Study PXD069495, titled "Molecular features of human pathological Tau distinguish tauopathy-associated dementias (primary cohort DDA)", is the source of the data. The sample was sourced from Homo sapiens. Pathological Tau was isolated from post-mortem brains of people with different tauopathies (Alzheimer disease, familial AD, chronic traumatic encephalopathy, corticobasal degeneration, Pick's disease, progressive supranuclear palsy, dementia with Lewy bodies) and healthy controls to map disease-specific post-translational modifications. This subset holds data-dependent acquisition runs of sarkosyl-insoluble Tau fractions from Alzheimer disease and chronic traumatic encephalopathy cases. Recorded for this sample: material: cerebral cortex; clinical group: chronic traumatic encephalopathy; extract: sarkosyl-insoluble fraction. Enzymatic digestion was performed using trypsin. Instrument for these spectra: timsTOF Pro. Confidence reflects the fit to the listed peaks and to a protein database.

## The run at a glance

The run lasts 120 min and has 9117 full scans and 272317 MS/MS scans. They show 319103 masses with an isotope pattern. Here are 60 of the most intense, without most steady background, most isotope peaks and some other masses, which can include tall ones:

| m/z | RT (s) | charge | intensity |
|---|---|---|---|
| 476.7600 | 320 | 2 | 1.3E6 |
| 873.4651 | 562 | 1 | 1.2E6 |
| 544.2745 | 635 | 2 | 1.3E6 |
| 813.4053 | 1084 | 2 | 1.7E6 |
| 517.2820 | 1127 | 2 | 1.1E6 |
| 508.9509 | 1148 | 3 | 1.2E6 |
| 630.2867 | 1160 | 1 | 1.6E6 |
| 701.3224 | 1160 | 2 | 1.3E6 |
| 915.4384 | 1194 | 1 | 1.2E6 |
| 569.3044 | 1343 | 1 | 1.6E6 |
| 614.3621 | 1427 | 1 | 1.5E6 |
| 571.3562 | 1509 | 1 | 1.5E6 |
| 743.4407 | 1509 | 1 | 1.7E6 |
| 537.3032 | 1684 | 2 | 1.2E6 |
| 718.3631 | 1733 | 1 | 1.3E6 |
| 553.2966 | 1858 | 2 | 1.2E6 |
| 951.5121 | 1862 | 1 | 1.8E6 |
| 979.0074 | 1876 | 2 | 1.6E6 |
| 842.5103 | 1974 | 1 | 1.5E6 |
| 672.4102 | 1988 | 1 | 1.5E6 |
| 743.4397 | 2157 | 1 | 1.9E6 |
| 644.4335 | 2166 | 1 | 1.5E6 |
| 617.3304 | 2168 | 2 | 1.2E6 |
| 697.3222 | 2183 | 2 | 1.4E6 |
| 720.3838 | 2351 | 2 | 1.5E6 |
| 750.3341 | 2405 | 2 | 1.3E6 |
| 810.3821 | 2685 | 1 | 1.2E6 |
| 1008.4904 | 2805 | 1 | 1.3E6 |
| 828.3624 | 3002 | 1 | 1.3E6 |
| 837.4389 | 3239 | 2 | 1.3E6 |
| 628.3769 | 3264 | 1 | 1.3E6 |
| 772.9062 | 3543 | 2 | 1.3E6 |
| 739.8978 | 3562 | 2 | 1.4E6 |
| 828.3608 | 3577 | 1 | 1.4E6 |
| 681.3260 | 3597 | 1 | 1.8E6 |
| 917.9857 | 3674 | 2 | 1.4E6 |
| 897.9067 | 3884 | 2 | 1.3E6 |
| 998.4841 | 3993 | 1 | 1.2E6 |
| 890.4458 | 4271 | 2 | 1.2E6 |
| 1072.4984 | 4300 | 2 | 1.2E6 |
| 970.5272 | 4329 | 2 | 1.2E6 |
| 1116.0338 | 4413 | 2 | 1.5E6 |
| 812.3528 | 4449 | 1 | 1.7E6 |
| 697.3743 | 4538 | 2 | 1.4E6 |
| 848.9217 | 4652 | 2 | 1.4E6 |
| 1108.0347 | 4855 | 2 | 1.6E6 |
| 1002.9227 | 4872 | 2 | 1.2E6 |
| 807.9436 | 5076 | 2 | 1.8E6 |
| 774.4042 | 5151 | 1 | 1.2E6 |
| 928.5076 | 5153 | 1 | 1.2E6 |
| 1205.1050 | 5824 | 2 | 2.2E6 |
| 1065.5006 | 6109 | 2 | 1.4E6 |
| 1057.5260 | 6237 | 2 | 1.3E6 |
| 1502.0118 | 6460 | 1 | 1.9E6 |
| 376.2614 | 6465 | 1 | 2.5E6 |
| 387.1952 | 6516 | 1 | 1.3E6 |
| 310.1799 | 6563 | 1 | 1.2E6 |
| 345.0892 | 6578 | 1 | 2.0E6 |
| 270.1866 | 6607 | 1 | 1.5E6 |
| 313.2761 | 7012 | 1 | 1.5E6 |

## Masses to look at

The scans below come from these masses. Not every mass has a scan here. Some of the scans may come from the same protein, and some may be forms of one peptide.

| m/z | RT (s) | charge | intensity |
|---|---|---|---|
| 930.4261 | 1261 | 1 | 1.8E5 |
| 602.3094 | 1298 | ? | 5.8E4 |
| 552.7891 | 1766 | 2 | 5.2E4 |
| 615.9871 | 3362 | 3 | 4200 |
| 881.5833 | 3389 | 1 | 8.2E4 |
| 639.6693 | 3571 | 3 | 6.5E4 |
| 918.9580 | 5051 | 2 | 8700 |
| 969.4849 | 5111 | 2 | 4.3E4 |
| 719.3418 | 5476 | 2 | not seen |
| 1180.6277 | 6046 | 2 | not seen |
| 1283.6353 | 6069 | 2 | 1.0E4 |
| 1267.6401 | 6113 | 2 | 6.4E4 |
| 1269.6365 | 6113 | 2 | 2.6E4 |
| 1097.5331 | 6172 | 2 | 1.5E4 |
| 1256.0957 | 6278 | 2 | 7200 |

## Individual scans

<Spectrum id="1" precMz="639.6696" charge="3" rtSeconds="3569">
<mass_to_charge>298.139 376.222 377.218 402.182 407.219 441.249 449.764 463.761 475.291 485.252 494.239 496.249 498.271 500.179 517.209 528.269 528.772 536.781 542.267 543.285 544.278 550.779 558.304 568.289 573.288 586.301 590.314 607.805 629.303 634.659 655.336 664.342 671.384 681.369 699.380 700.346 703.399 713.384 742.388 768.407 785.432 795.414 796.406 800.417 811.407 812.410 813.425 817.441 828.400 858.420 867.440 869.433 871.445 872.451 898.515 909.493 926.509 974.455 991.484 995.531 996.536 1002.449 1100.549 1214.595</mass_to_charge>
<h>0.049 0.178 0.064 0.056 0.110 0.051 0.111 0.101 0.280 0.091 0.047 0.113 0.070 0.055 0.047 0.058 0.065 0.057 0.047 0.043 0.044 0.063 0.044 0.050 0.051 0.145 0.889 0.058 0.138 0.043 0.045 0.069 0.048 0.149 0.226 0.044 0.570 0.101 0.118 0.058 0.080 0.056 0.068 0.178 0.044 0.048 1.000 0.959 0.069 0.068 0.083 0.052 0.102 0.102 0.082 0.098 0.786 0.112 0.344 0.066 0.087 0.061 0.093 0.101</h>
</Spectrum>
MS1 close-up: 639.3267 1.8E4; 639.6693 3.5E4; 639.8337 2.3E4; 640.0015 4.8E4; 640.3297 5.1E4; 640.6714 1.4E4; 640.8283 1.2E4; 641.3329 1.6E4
Putative peptide: AIYHTLNLC(pam)NIDVTQK, firm, 99%
From: V-type proton ATPase 116 kDa subunit a 1 (ATP6V0A1, Q93050)
Fragment matches:
y3+ 376.222
int. NLC(pam) 402.182
b7++ 407.219
b8++ 463.761
y4+ 475.291
b4+ 485.252
y8++ 496.249
int. C(pam)NID 517.209
b9-NH3++ 542.267
y9-NH3++ 544.278
b9++ 550.779
a5+ 558.304
b5-H2O+ 568.289
y5-NH3+ 573.288
b5+ 586.301
y5+ 590.314
b10++ 607.805
b11-H2O++ 655.336
b11++ 664.342
a6+ 671.384
b6-H2O+ 681.369
b6+ 699.380
y6+ 703.399
a7+ 785.432
b7-H2O+ 795.414
b7-NH3+ 796.406
y7-NH3+ 800.417
b7+ 813.425
y7+ 817.441
y14-NH3++ 858.420
a8+ 898.515
b8-NH3+ 909.493
b8+ 926.509
y8-NH3+ 974.455
y8+ 991.484
b9+ 1100.549
b10+ 1214.595

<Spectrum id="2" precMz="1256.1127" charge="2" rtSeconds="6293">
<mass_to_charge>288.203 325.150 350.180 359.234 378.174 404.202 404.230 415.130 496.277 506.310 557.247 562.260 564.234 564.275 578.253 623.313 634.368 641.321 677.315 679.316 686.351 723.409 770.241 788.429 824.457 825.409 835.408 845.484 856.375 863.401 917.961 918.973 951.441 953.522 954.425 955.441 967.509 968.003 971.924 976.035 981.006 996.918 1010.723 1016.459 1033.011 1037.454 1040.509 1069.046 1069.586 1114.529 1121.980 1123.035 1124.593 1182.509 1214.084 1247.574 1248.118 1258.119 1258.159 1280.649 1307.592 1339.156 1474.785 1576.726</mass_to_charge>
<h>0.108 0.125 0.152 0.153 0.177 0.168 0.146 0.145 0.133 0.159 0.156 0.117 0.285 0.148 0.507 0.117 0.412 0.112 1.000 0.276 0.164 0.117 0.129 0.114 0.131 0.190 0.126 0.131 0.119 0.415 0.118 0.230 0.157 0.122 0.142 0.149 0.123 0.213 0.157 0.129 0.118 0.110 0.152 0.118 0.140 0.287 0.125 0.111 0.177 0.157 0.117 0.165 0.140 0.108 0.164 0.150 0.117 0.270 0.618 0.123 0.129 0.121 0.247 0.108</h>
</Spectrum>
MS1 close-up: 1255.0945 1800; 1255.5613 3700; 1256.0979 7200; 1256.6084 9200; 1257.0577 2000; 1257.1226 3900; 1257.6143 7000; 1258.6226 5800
Putative peptide: C(triox)LIAEVWC(pam)PVTDLDSIQFALR, speculative, 35%
From: V-type proton ATPase 116 kDa subunit a 1 (ATP6V0A1, Q93050), if the peptide is right
Fragment matches:
y2+ 288.203
a3+ 350.180
y3+ 359.234
b3+ 378.174
y4+ 506.310
b5+ 578.253
y5+ 634.368
b6+ 677.315
a7+ 835.408
b7+ 863.401
y15++ 917.961
y16++ 967.509
y16++ M+1 968.003
b8+ 1037.454
y13+ 1474.785

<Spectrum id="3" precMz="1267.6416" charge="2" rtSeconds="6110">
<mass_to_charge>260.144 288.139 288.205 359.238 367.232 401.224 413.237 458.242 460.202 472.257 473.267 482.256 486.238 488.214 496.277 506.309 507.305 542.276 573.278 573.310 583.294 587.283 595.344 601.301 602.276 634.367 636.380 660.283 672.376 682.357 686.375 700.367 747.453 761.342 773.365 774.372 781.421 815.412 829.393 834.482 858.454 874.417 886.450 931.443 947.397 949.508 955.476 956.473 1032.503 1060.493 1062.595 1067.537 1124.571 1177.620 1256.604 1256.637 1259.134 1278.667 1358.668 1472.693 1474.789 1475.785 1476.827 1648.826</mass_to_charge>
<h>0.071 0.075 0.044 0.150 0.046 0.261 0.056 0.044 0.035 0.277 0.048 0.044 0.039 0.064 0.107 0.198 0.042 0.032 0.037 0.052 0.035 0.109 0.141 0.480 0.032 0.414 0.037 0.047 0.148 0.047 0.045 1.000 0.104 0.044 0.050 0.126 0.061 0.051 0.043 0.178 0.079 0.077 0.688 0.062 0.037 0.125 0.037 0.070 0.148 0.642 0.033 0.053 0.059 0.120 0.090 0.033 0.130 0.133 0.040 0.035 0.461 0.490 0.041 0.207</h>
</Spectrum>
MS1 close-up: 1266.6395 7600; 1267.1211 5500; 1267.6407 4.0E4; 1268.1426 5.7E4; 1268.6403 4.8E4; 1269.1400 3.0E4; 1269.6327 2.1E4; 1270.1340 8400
Putative peptide: C(pam)LIAEVWC(pam)PVTDLDSIQFALR, firm, 99%
From: V-type proton ATPase 116 kDa subunit a 1 (ATP6V0A1, Q93050)
Fragment matches:
a2+ 260.144
b2+ 288.139
y2+ 288.205
y3+ 359.238
b3+ 401.224
int. IAEV 413.237
int. VWC(pam) 460.202
b4+ 472.257
int. AEVW 486.238
y4+ 506.309
a5+ 573.310
b5-H2O+ 583.294
b5+ 601.301
y5+ 634.367
a6+ 672.376
b6-H2O+ 682.357
b6+ 700.367
y6+ 747.453
y7+ 834.482
a7+ 858.454
b7+ 886.450
y8+ 949.508
a8+ 1032.503
b8+ 1060.493
y9+ 1062.595
y18++ 1067.537
y10+ 1177.620
b10+ 1256.604
parent-NH3++ 1259.134
y11+ 1278.667
b12+ 1472.693
y13+ 1474.789
y13+ M+1 1475.785
y14+ 1648.826

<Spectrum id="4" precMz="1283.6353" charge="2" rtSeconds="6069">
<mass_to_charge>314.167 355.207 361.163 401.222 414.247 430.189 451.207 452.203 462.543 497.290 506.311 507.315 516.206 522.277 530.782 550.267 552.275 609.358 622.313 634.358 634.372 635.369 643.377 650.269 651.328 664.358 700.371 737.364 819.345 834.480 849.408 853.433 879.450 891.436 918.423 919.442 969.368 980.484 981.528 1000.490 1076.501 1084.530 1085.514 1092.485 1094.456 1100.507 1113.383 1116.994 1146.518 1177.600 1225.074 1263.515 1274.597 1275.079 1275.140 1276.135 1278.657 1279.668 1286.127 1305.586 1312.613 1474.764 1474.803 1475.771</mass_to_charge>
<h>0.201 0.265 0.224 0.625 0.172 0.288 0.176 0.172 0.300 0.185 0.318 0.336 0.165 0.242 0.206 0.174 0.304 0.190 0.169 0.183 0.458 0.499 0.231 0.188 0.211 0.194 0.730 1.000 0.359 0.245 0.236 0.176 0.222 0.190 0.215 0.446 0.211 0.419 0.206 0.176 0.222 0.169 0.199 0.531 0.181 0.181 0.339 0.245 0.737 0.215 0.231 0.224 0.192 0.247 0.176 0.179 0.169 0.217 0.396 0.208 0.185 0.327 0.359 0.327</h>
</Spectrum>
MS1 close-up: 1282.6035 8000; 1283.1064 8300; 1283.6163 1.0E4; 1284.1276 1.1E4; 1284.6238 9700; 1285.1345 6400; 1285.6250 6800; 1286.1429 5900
Putative peptide: C(pam)LIAEVW(diox)C(pam)PVTDLDSIQFALR, tentative, 40%
From: V-type proton ATPase 116 kDa subunit a 1 (ATP6V0A1, Q93050), if the peptide is right
Fragment matches:
b3+ 401.222
y4+ 506.311
y5+ 634.372
b6+ 700.371
y7+ 834.480
b7+ 918.423
b8+ 1092.485
y10+ 1177.600
parent-NH3++ 1275.140
y11+ 1278.657
y11+ M+1 1279.668
y13+ 1474.803

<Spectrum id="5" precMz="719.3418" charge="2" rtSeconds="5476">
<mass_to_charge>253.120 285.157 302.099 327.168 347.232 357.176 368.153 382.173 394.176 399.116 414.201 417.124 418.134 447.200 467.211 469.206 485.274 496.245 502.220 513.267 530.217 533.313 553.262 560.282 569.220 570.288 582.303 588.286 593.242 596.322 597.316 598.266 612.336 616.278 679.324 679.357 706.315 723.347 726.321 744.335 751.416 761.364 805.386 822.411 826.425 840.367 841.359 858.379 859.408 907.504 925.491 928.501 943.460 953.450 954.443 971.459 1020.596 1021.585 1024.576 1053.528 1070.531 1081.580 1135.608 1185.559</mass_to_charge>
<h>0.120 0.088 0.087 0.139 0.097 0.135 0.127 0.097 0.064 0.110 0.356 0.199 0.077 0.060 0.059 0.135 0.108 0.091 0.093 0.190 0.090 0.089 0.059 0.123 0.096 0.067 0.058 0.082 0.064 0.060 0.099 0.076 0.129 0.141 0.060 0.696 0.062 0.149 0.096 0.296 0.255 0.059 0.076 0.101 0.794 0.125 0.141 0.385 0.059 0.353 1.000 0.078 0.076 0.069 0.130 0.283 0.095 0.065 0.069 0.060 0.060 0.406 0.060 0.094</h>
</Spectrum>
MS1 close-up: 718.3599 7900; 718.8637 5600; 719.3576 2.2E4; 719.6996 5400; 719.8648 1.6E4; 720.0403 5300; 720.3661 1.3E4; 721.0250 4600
Putative peptide: FTYGFQNIVDAY, firm, 99%
From: V-type proton ATPase 116 kDa subunit a 1 (ATP6V0A1, Q93050)
Fragment matches:
y2+ 253.120
b3-H2O+ 394.176
int. GFQN 447.200
y4+ 467.211
b4+ 469.206
a5+ 588.286
b5-H2O+ 598.266
b5+ 616.278
b6-H2O+ 726.321
b6+ 744.335
y7-NH3+ 805.386
y7+ 822.411
b7-H2O+ 840.367
b7-NH3+ 841.359
b7+ 858.379
b8-H2O+ 953.450
b8-NH3+ 954.443
b8+ 971.459
b9+ 1070.531
b10+ 1185.559

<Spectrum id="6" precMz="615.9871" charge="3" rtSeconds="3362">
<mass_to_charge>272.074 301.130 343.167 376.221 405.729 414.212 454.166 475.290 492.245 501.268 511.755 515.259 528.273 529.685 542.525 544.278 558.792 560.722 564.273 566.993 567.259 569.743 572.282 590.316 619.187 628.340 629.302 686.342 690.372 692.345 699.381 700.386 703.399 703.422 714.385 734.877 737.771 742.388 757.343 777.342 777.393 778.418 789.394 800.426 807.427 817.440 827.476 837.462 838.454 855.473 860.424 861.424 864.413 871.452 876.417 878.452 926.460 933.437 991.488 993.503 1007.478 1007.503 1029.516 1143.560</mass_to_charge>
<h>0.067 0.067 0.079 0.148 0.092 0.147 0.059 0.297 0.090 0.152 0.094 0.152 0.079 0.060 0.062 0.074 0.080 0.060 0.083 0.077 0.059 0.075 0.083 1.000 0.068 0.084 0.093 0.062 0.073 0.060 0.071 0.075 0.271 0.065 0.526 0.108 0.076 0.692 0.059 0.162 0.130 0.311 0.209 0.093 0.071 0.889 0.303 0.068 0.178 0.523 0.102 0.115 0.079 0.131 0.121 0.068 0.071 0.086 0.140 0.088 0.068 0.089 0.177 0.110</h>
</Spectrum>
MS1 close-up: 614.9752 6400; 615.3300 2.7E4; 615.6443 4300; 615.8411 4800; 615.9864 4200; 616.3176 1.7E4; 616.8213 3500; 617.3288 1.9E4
Compared with scan 1, this peptide measures about 71.05 Da lighter. Recurring here: scan 1's y3+, y4+, y5+, y6+, y7+ and y8+. Moved by the same mass: scan 1's b4+ to 414.212 (b3+ here), b5+ to 515.259 (b4+ here), b6+ to 628.340 (b5+ here), b7+ to 742.388 (b6+ here), b8+ to 855.473 (b7+ here).
Putative peptide: IYHTLNLC(pam)NIDVTQK, firm, 99%
From: V-type proton ATPase 116 kDa subunit a 1 (ATP6V0A1, Q93050)
Fragment matches:
int. YH 301.130
y3+ 376.221
b3+ 414.212
y4+ 475.290
b4+ 515.259
y9-NH3++ 544.278
b9++ 572.282
y5+ 590.316
b5+ 628.340
b11++ 686.342
y6+ 703.399
b6+ 742.388
b13-H2O++ 777.393
y7-NH3+ 800.426
y7+ 817.440
a7+ 827.476
b7-H2O+ 837.462
b7-NH3+ 838.454
b7+ 855.473
y8+ 991.488
b8+ 1029.516
b9+ 1143.560

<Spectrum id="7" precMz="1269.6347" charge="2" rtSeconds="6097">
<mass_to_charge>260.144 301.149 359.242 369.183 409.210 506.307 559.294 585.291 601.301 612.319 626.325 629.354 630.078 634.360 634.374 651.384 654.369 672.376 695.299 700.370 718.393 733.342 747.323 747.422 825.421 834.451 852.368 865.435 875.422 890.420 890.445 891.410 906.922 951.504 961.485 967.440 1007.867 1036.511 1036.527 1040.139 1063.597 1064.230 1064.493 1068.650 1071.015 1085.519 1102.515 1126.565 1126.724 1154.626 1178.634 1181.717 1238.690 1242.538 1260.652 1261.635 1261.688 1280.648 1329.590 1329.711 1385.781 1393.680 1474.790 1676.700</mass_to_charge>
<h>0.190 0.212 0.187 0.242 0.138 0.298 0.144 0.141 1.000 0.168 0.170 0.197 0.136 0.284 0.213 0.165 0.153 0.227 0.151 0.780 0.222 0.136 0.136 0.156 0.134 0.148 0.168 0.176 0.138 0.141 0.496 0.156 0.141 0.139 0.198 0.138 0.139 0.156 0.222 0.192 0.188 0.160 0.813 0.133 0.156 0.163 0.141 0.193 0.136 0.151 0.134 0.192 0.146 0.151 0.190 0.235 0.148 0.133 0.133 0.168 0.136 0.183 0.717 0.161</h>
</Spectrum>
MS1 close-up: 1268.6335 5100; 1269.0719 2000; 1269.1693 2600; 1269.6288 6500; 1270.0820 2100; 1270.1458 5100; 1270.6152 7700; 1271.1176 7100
Putative peptide: C(pam)LIAEVW(kyn)C(pam)PVTDLDSIQFALR, tentative, 40%
From: V-type proton ATPase 116 kDa subunit a 1 (ATP6V0A1, Q93050), if the peptide is right
Fragment matches:
a2+ 260.144
y3+ 359.242
y4+ 506.307
b5+ 601.301
y5+ 634.374
a6+ 672.376
b6+ 700.370
b7+ 890.445
b8+ 1064.493
y11-NH3+ 1261.635
y13+ 1474.790

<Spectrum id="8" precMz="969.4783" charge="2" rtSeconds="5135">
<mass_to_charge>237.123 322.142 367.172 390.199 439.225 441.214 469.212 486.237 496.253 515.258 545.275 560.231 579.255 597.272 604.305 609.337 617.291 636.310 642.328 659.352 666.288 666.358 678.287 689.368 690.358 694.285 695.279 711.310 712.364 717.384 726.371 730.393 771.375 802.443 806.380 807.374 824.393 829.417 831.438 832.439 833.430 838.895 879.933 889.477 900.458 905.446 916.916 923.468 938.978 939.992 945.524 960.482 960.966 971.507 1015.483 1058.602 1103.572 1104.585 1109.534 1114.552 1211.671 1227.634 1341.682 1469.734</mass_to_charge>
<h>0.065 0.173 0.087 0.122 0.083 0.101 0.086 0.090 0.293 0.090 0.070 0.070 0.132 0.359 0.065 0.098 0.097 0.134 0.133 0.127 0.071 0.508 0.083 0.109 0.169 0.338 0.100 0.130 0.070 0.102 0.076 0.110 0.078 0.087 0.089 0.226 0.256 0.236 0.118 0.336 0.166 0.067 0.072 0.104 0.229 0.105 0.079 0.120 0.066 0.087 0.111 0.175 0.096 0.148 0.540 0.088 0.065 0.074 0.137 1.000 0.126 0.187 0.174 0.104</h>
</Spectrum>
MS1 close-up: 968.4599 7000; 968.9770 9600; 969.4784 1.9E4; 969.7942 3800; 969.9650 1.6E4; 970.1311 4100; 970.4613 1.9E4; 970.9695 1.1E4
Putative peptide: TYGFQNIVDAYGIGTYR, firm, 99%
From: V-type proton ATPase 116 kDa subunit a 1 (ATP6V0A1, Q93050)
Fragment matches:
a2+ 237.123
b3+ 322.142
y3+ 439.225
a4+ 441.214
b4+ 469.212
y4+ 496.253
b5-H2O+ 579.255
b5+ 597.272
y5+ 609.337
y6+ 666.358
b6-NH3+ 694.285
b6+ 711.310
y13-H2O++ 726.371
b7-H2O+ 806.380
b7-NH3+ 807.374
b7+ 824.393
y7+ 829.417
y8+ 900.458
b8-H2O+ 905.446
b8+ 923.468
parent-H2O++ 960.482
parent-NH3++ 960.966
y9+ 1015.483
b10+ 1109.534
y10+ 1114.552
y11+ 1227.634
y12+ 1341.682
y13+ 1469.734

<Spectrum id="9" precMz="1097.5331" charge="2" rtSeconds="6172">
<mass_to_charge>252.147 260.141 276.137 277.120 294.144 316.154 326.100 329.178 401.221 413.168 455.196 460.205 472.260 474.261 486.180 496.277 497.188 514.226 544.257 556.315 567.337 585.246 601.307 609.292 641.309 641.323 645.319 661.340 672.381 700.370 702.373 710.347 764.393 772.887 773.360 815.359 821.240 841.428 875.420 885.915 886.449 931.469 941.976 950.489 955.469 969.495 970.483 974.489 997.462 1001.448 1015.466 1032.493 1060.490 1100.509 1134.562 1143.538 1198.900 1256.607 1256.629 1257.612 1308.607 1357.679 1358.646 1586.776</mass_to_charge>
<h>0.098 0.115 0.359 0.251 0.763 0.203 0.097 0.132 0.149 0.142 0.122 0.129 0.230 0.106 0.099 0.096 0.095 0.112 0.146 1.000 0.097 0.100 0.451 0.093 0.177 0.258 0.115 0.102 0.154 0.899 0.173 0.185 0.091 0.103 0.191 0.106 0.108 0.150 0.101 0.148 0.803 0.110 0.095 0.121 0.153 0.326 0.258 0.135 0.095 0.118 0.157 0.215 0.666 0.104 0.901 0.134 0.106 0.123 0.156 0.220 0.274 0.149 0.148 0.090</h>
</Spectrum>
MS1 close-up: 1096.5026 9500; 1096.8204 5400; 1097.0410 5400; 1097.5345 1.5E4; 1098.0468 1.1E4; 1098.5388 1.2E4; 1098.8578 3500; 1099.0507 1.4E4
Relative to scan 3, this peptide measures about 340.22 Da lighter. The peaks in common include scan 3's b3+, b4+, b5+, b6+, b7+, b8+ and b10+. Shifted by that mass: that scan's y5+ to 294.144 (y2+ here), y8+ to 609.292 (y5+ here), y13+ to 1134.562 (y10+ here), y14+ to 1308.607 (y11+ here).
Putative peptide: C(pam)LIAEVWC(pam)PVTDLDSIQF, firm, 99%
From: V-type proton ATPase 116 kDa subunit a 1 (ATP6V0A1, Q93050)
Fragment matches:
a2+ 260.141
y2-NH3+ 277.120
y2+ 294.144
b3+ 401.221
b4+ 472.260
b5+ 601.307
y5+ 609.292
int. PVTDLD 641.309
b6+ 700.370
b7+ 886.449
a8+ 1032.493
b8+ 1060.490
y10+ 1134.562
b10+ 1256.607
y11+ 1308.607
b11+ 1357.679

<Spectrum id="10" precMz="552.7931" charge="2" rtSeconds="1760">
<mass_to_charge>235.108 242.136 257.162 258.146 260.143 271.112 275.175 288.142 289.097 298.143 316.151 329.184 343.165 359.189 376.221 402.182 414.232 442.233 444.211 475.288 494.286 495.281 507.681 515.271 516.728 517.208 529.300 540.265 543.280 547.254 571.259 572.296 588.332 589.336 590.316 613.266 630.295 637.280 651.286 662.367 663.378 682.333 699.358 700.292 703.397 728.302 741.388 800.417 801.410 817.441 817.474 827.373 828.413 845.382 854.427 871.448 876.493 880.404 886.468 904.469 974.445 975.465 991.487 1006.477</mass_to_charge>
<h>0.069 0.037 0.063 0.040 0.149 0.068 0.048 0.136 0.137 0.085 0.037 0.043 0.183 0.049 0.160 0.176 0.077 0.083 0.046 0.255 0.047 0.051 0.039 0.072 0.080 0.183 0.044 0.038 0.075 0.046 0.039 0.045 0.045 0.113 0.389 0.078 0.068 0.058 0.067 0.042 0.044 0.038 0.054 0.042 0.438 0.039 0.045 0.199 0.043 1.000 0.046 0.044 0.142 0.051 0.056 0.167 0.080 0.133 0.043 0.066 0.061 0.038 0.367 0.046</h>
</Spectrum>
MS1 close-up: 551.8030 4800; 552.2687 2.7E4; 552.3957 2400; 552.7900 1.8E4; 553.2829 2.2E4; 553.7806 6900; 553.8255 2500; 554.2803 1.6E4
Compared with scan 6, this peptide measures about 741.37 Da lighter. Recurring here: that scan's y3+, y4+, y5+, y6+, y7+ and y8+. Shifted by that mass: that scan's b8+ to 288.142 (b2+ here), b9+ to 402.182 (b3+ here).
Putative peptide: LC(pam)NIDVTQK, firm, 99%
From: V-type proton ATPase 116 kDa subunit a 1 (ATP6V0A1, Q93050)
Fragment matches:
y2-H2O+ 257.162
y2-NH3+ 258.146
a2+ 260.143
y2+ 275.175
b2+ 288.142
int. C(pam)N 289.097
int. DVT-H2O 298.143
int. DVT 316.151
int. VTQ 329.184
int. NID 343.165
y3-NH3+ 359.189
y3+ 376.221
b3+ 402.182
int. NIDV 442.233
int. DVTQ 444.211
y4+ 475.288
b4+ 515.271
int. C(pam)NID 517.208
y5-H2O+ 572.296
y5+ 590.316
b5-NH3+ 613.266
b5+ 630.295
y6+ 703.397
y7-NH3+ 800.417
y7+ 817.441
y8-NH3+ 974.445
y8+ 991.487

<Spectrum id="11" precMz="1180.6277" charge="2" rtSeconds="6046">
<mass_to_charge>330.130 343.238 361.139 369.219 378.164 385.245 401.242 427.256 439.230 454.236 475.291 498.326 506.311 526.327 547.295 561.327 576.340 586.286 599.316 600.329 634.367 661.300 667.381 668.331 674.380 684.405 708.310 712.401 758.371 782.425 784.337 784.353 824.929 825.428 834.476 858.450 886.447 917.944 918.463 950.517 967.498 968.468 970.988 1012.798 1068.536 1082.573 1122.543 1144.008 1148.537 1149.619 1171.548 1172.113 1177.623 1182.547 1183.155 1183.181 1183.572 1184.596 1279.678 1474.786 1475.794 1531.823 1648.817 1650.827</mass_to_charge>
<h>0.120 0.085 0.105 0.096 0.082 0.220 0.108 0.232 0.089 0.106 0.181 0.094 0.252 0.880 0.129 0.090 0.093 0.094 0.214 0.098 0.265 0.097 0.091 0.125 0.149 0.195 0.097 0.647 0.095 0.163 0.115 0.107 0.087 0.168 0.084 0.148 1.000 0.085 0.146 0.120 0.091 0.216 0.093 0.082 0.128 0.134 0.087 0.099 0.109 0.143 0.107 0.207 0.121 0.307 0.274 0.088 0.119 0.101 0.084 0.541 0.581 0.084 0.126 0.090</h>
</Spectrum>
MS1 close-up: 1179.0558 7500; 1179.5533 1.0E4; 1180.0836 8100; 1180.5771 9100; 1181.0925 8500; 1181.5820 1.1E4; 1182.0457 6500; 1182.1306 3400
Against scan 3, this peptide measures about 174.03 Da lighter. The peaks in common include that scan's y4+, y5+, y7+, y10+, y13+ and y14+. Moved by the same mass: that scan's b6+ to 526.327 (b5+ here), b8+ to 886.447 (b7+ here), b10+ to 1082.573 (b9+ here).
Putative peptide: LIAEVWC(pam)PVTDLDSIQFALR, good, 90%
From: V-type proton ATPase 116 kDa subunit a 1 (ATP6V0A1, Q93050)
Fragment matches:
b4+ 427.256
a5+ 498.326
y4+ 506.311
b5+ 526.327
y5+ 634.367
a6+ 684.405
b6+ 712.401
y14++ 824.929
y14++ M+1 825.428
y7+ 834.476
a7+ 858.450
b7+ 886.447
y15++ 917.944
y16++ 967.498
b9+ 1082.573
parent-NH3++ 1172.113
y10+ 1177.623
y13+ 1474.786
y13+ M+1 1475.794
y14+ 1648.817

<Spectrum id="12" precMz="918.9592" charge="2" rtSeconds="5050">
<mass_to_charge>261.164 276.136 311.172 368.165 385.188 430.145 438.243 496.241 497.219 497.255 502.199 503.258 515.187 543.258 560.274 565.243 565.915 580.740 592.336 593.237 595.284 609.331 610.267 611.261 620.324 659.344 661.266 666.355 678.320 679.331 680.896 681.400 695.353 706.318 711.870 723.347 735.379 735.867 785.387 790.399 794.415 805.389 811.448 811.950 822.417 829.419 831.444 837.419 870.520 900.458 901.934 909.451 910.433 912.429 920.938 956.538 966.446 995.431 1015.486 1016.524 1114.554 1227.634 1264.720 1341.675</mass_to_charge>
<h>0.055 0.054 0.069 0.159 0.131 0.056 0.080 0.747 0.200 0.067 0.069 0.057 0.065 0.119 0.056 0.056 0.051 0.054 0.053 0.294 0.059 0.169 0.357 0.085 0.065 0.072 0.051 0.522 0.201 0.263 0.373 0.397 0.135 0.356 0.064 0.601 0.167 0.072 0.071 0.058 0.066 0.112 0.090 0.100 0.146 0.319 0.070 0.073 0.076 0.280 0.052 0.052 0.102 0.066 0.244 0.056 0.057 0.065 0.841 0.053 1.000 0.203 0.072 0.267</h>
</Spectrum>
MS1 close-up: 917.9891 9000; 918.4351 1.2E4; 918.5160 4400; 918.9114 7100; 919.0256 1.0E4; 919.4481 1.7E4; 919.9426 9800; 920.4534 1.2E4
Compared with scan 8, the neutral mass is about 101.04 Da lighter. The peaks in common include that scan's y5+, y6+, y7+, y8+, y9+, y10+, y11+ and y12+. Moved by the same mass: that scan's b4+ to 368.165 (b3+ here), b6+ to 610.267 (b5+ here), b7+ to 723.347 (b6+ here), b8+ to 822.417 (b7+ here).
Putative peptide: YGFQNIVDAYGIGTYR, firm, 99%
From: V-type proton ATPase 116 kDa subunit a 1 (ATP6V0A1, Q93050)
Fragment matches:
int. FQ 276.136
b3+ 368.165
b5-NH3+ 593.237
y5+ 609.331
b5+ 610.267
y6+ 666.355
a6+ 695.353
b6-NH3+ 706.318
b6+ 723.347
y13++ 735.379
a7+ 794.415
b7-NH3+ 805.389
b7+ 822.417
y7+ 829.419
y15++ 837.419
y8+ 900.458
parent-NH3++ 910.433
y9+ 1015.486
y10+ 1114.554
y11+ 1227.634
y12+ 1341.675

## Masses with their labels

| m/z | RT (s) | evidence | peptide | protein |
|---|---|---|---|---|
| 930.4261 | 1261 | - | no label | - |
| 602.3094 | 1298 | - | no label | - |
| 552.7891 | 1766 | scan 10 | LC(pam)NIDVTQK | ATP6V0A1 |
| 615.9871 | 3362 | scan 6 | IYHTLNLC(pam)NIDVTQK | ATP6V0A1 |
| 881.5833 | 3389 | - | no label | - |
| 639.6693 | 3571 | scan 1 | AIYHTLNLC(pam)NIDVTQK | ATP6V0A1 |
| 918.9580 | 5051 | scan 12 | YGFQNIVDAYGIGTYR | ATP6V0A1 |
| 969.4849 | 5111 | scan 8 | TYGFQNIVDAYGIGTYR | ATP6V0A1 |
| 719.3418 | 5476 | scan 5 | FTYGFQNIVDAY | ATP6V0A1 |
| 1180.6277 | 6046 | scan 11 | LIAEVWC(pam)PVTDLDSIQFALR | ATP6V0A1 |
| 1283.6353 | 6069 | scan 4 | C(pam)LIAEVW(diox)C(pam)PVTDLDSIQFALR (only a guess) | ATP6V0A1, if the peptide is right |
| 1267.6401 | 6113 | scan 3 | C(pam)LIAEVWC(pam)PVTDLDSIQFALR | ATP6V0A1 |
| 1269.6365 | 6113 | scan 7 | C(pam)LIAEVW(kyn)C(pam)PVTDLDSIQFALR (only a guess) | ATP6V0A1, if the peptide is right |
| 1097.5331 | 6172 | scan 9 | C(pam)LIAEVWC(pam)PVTDLDSIQF | ATP6V0A1 |
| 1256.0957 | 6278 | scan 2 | C(triox)LIAEVWC(pam)PVTDLDSIQFALR (only a guess) | ATP6V0A1, if the peptide is right |

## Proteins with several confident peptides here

- Scans 1, 3, 5, 6, 8, 9, 10, 11 and 12: 9 peptides of V-type proton ATPase 116 kDa subunit a 1 (ATP6V0A1, Q93050). These scans cover residues 302-338 and 370-387 of its 837 residues. Scans 2, 4 and 7 may belong here too.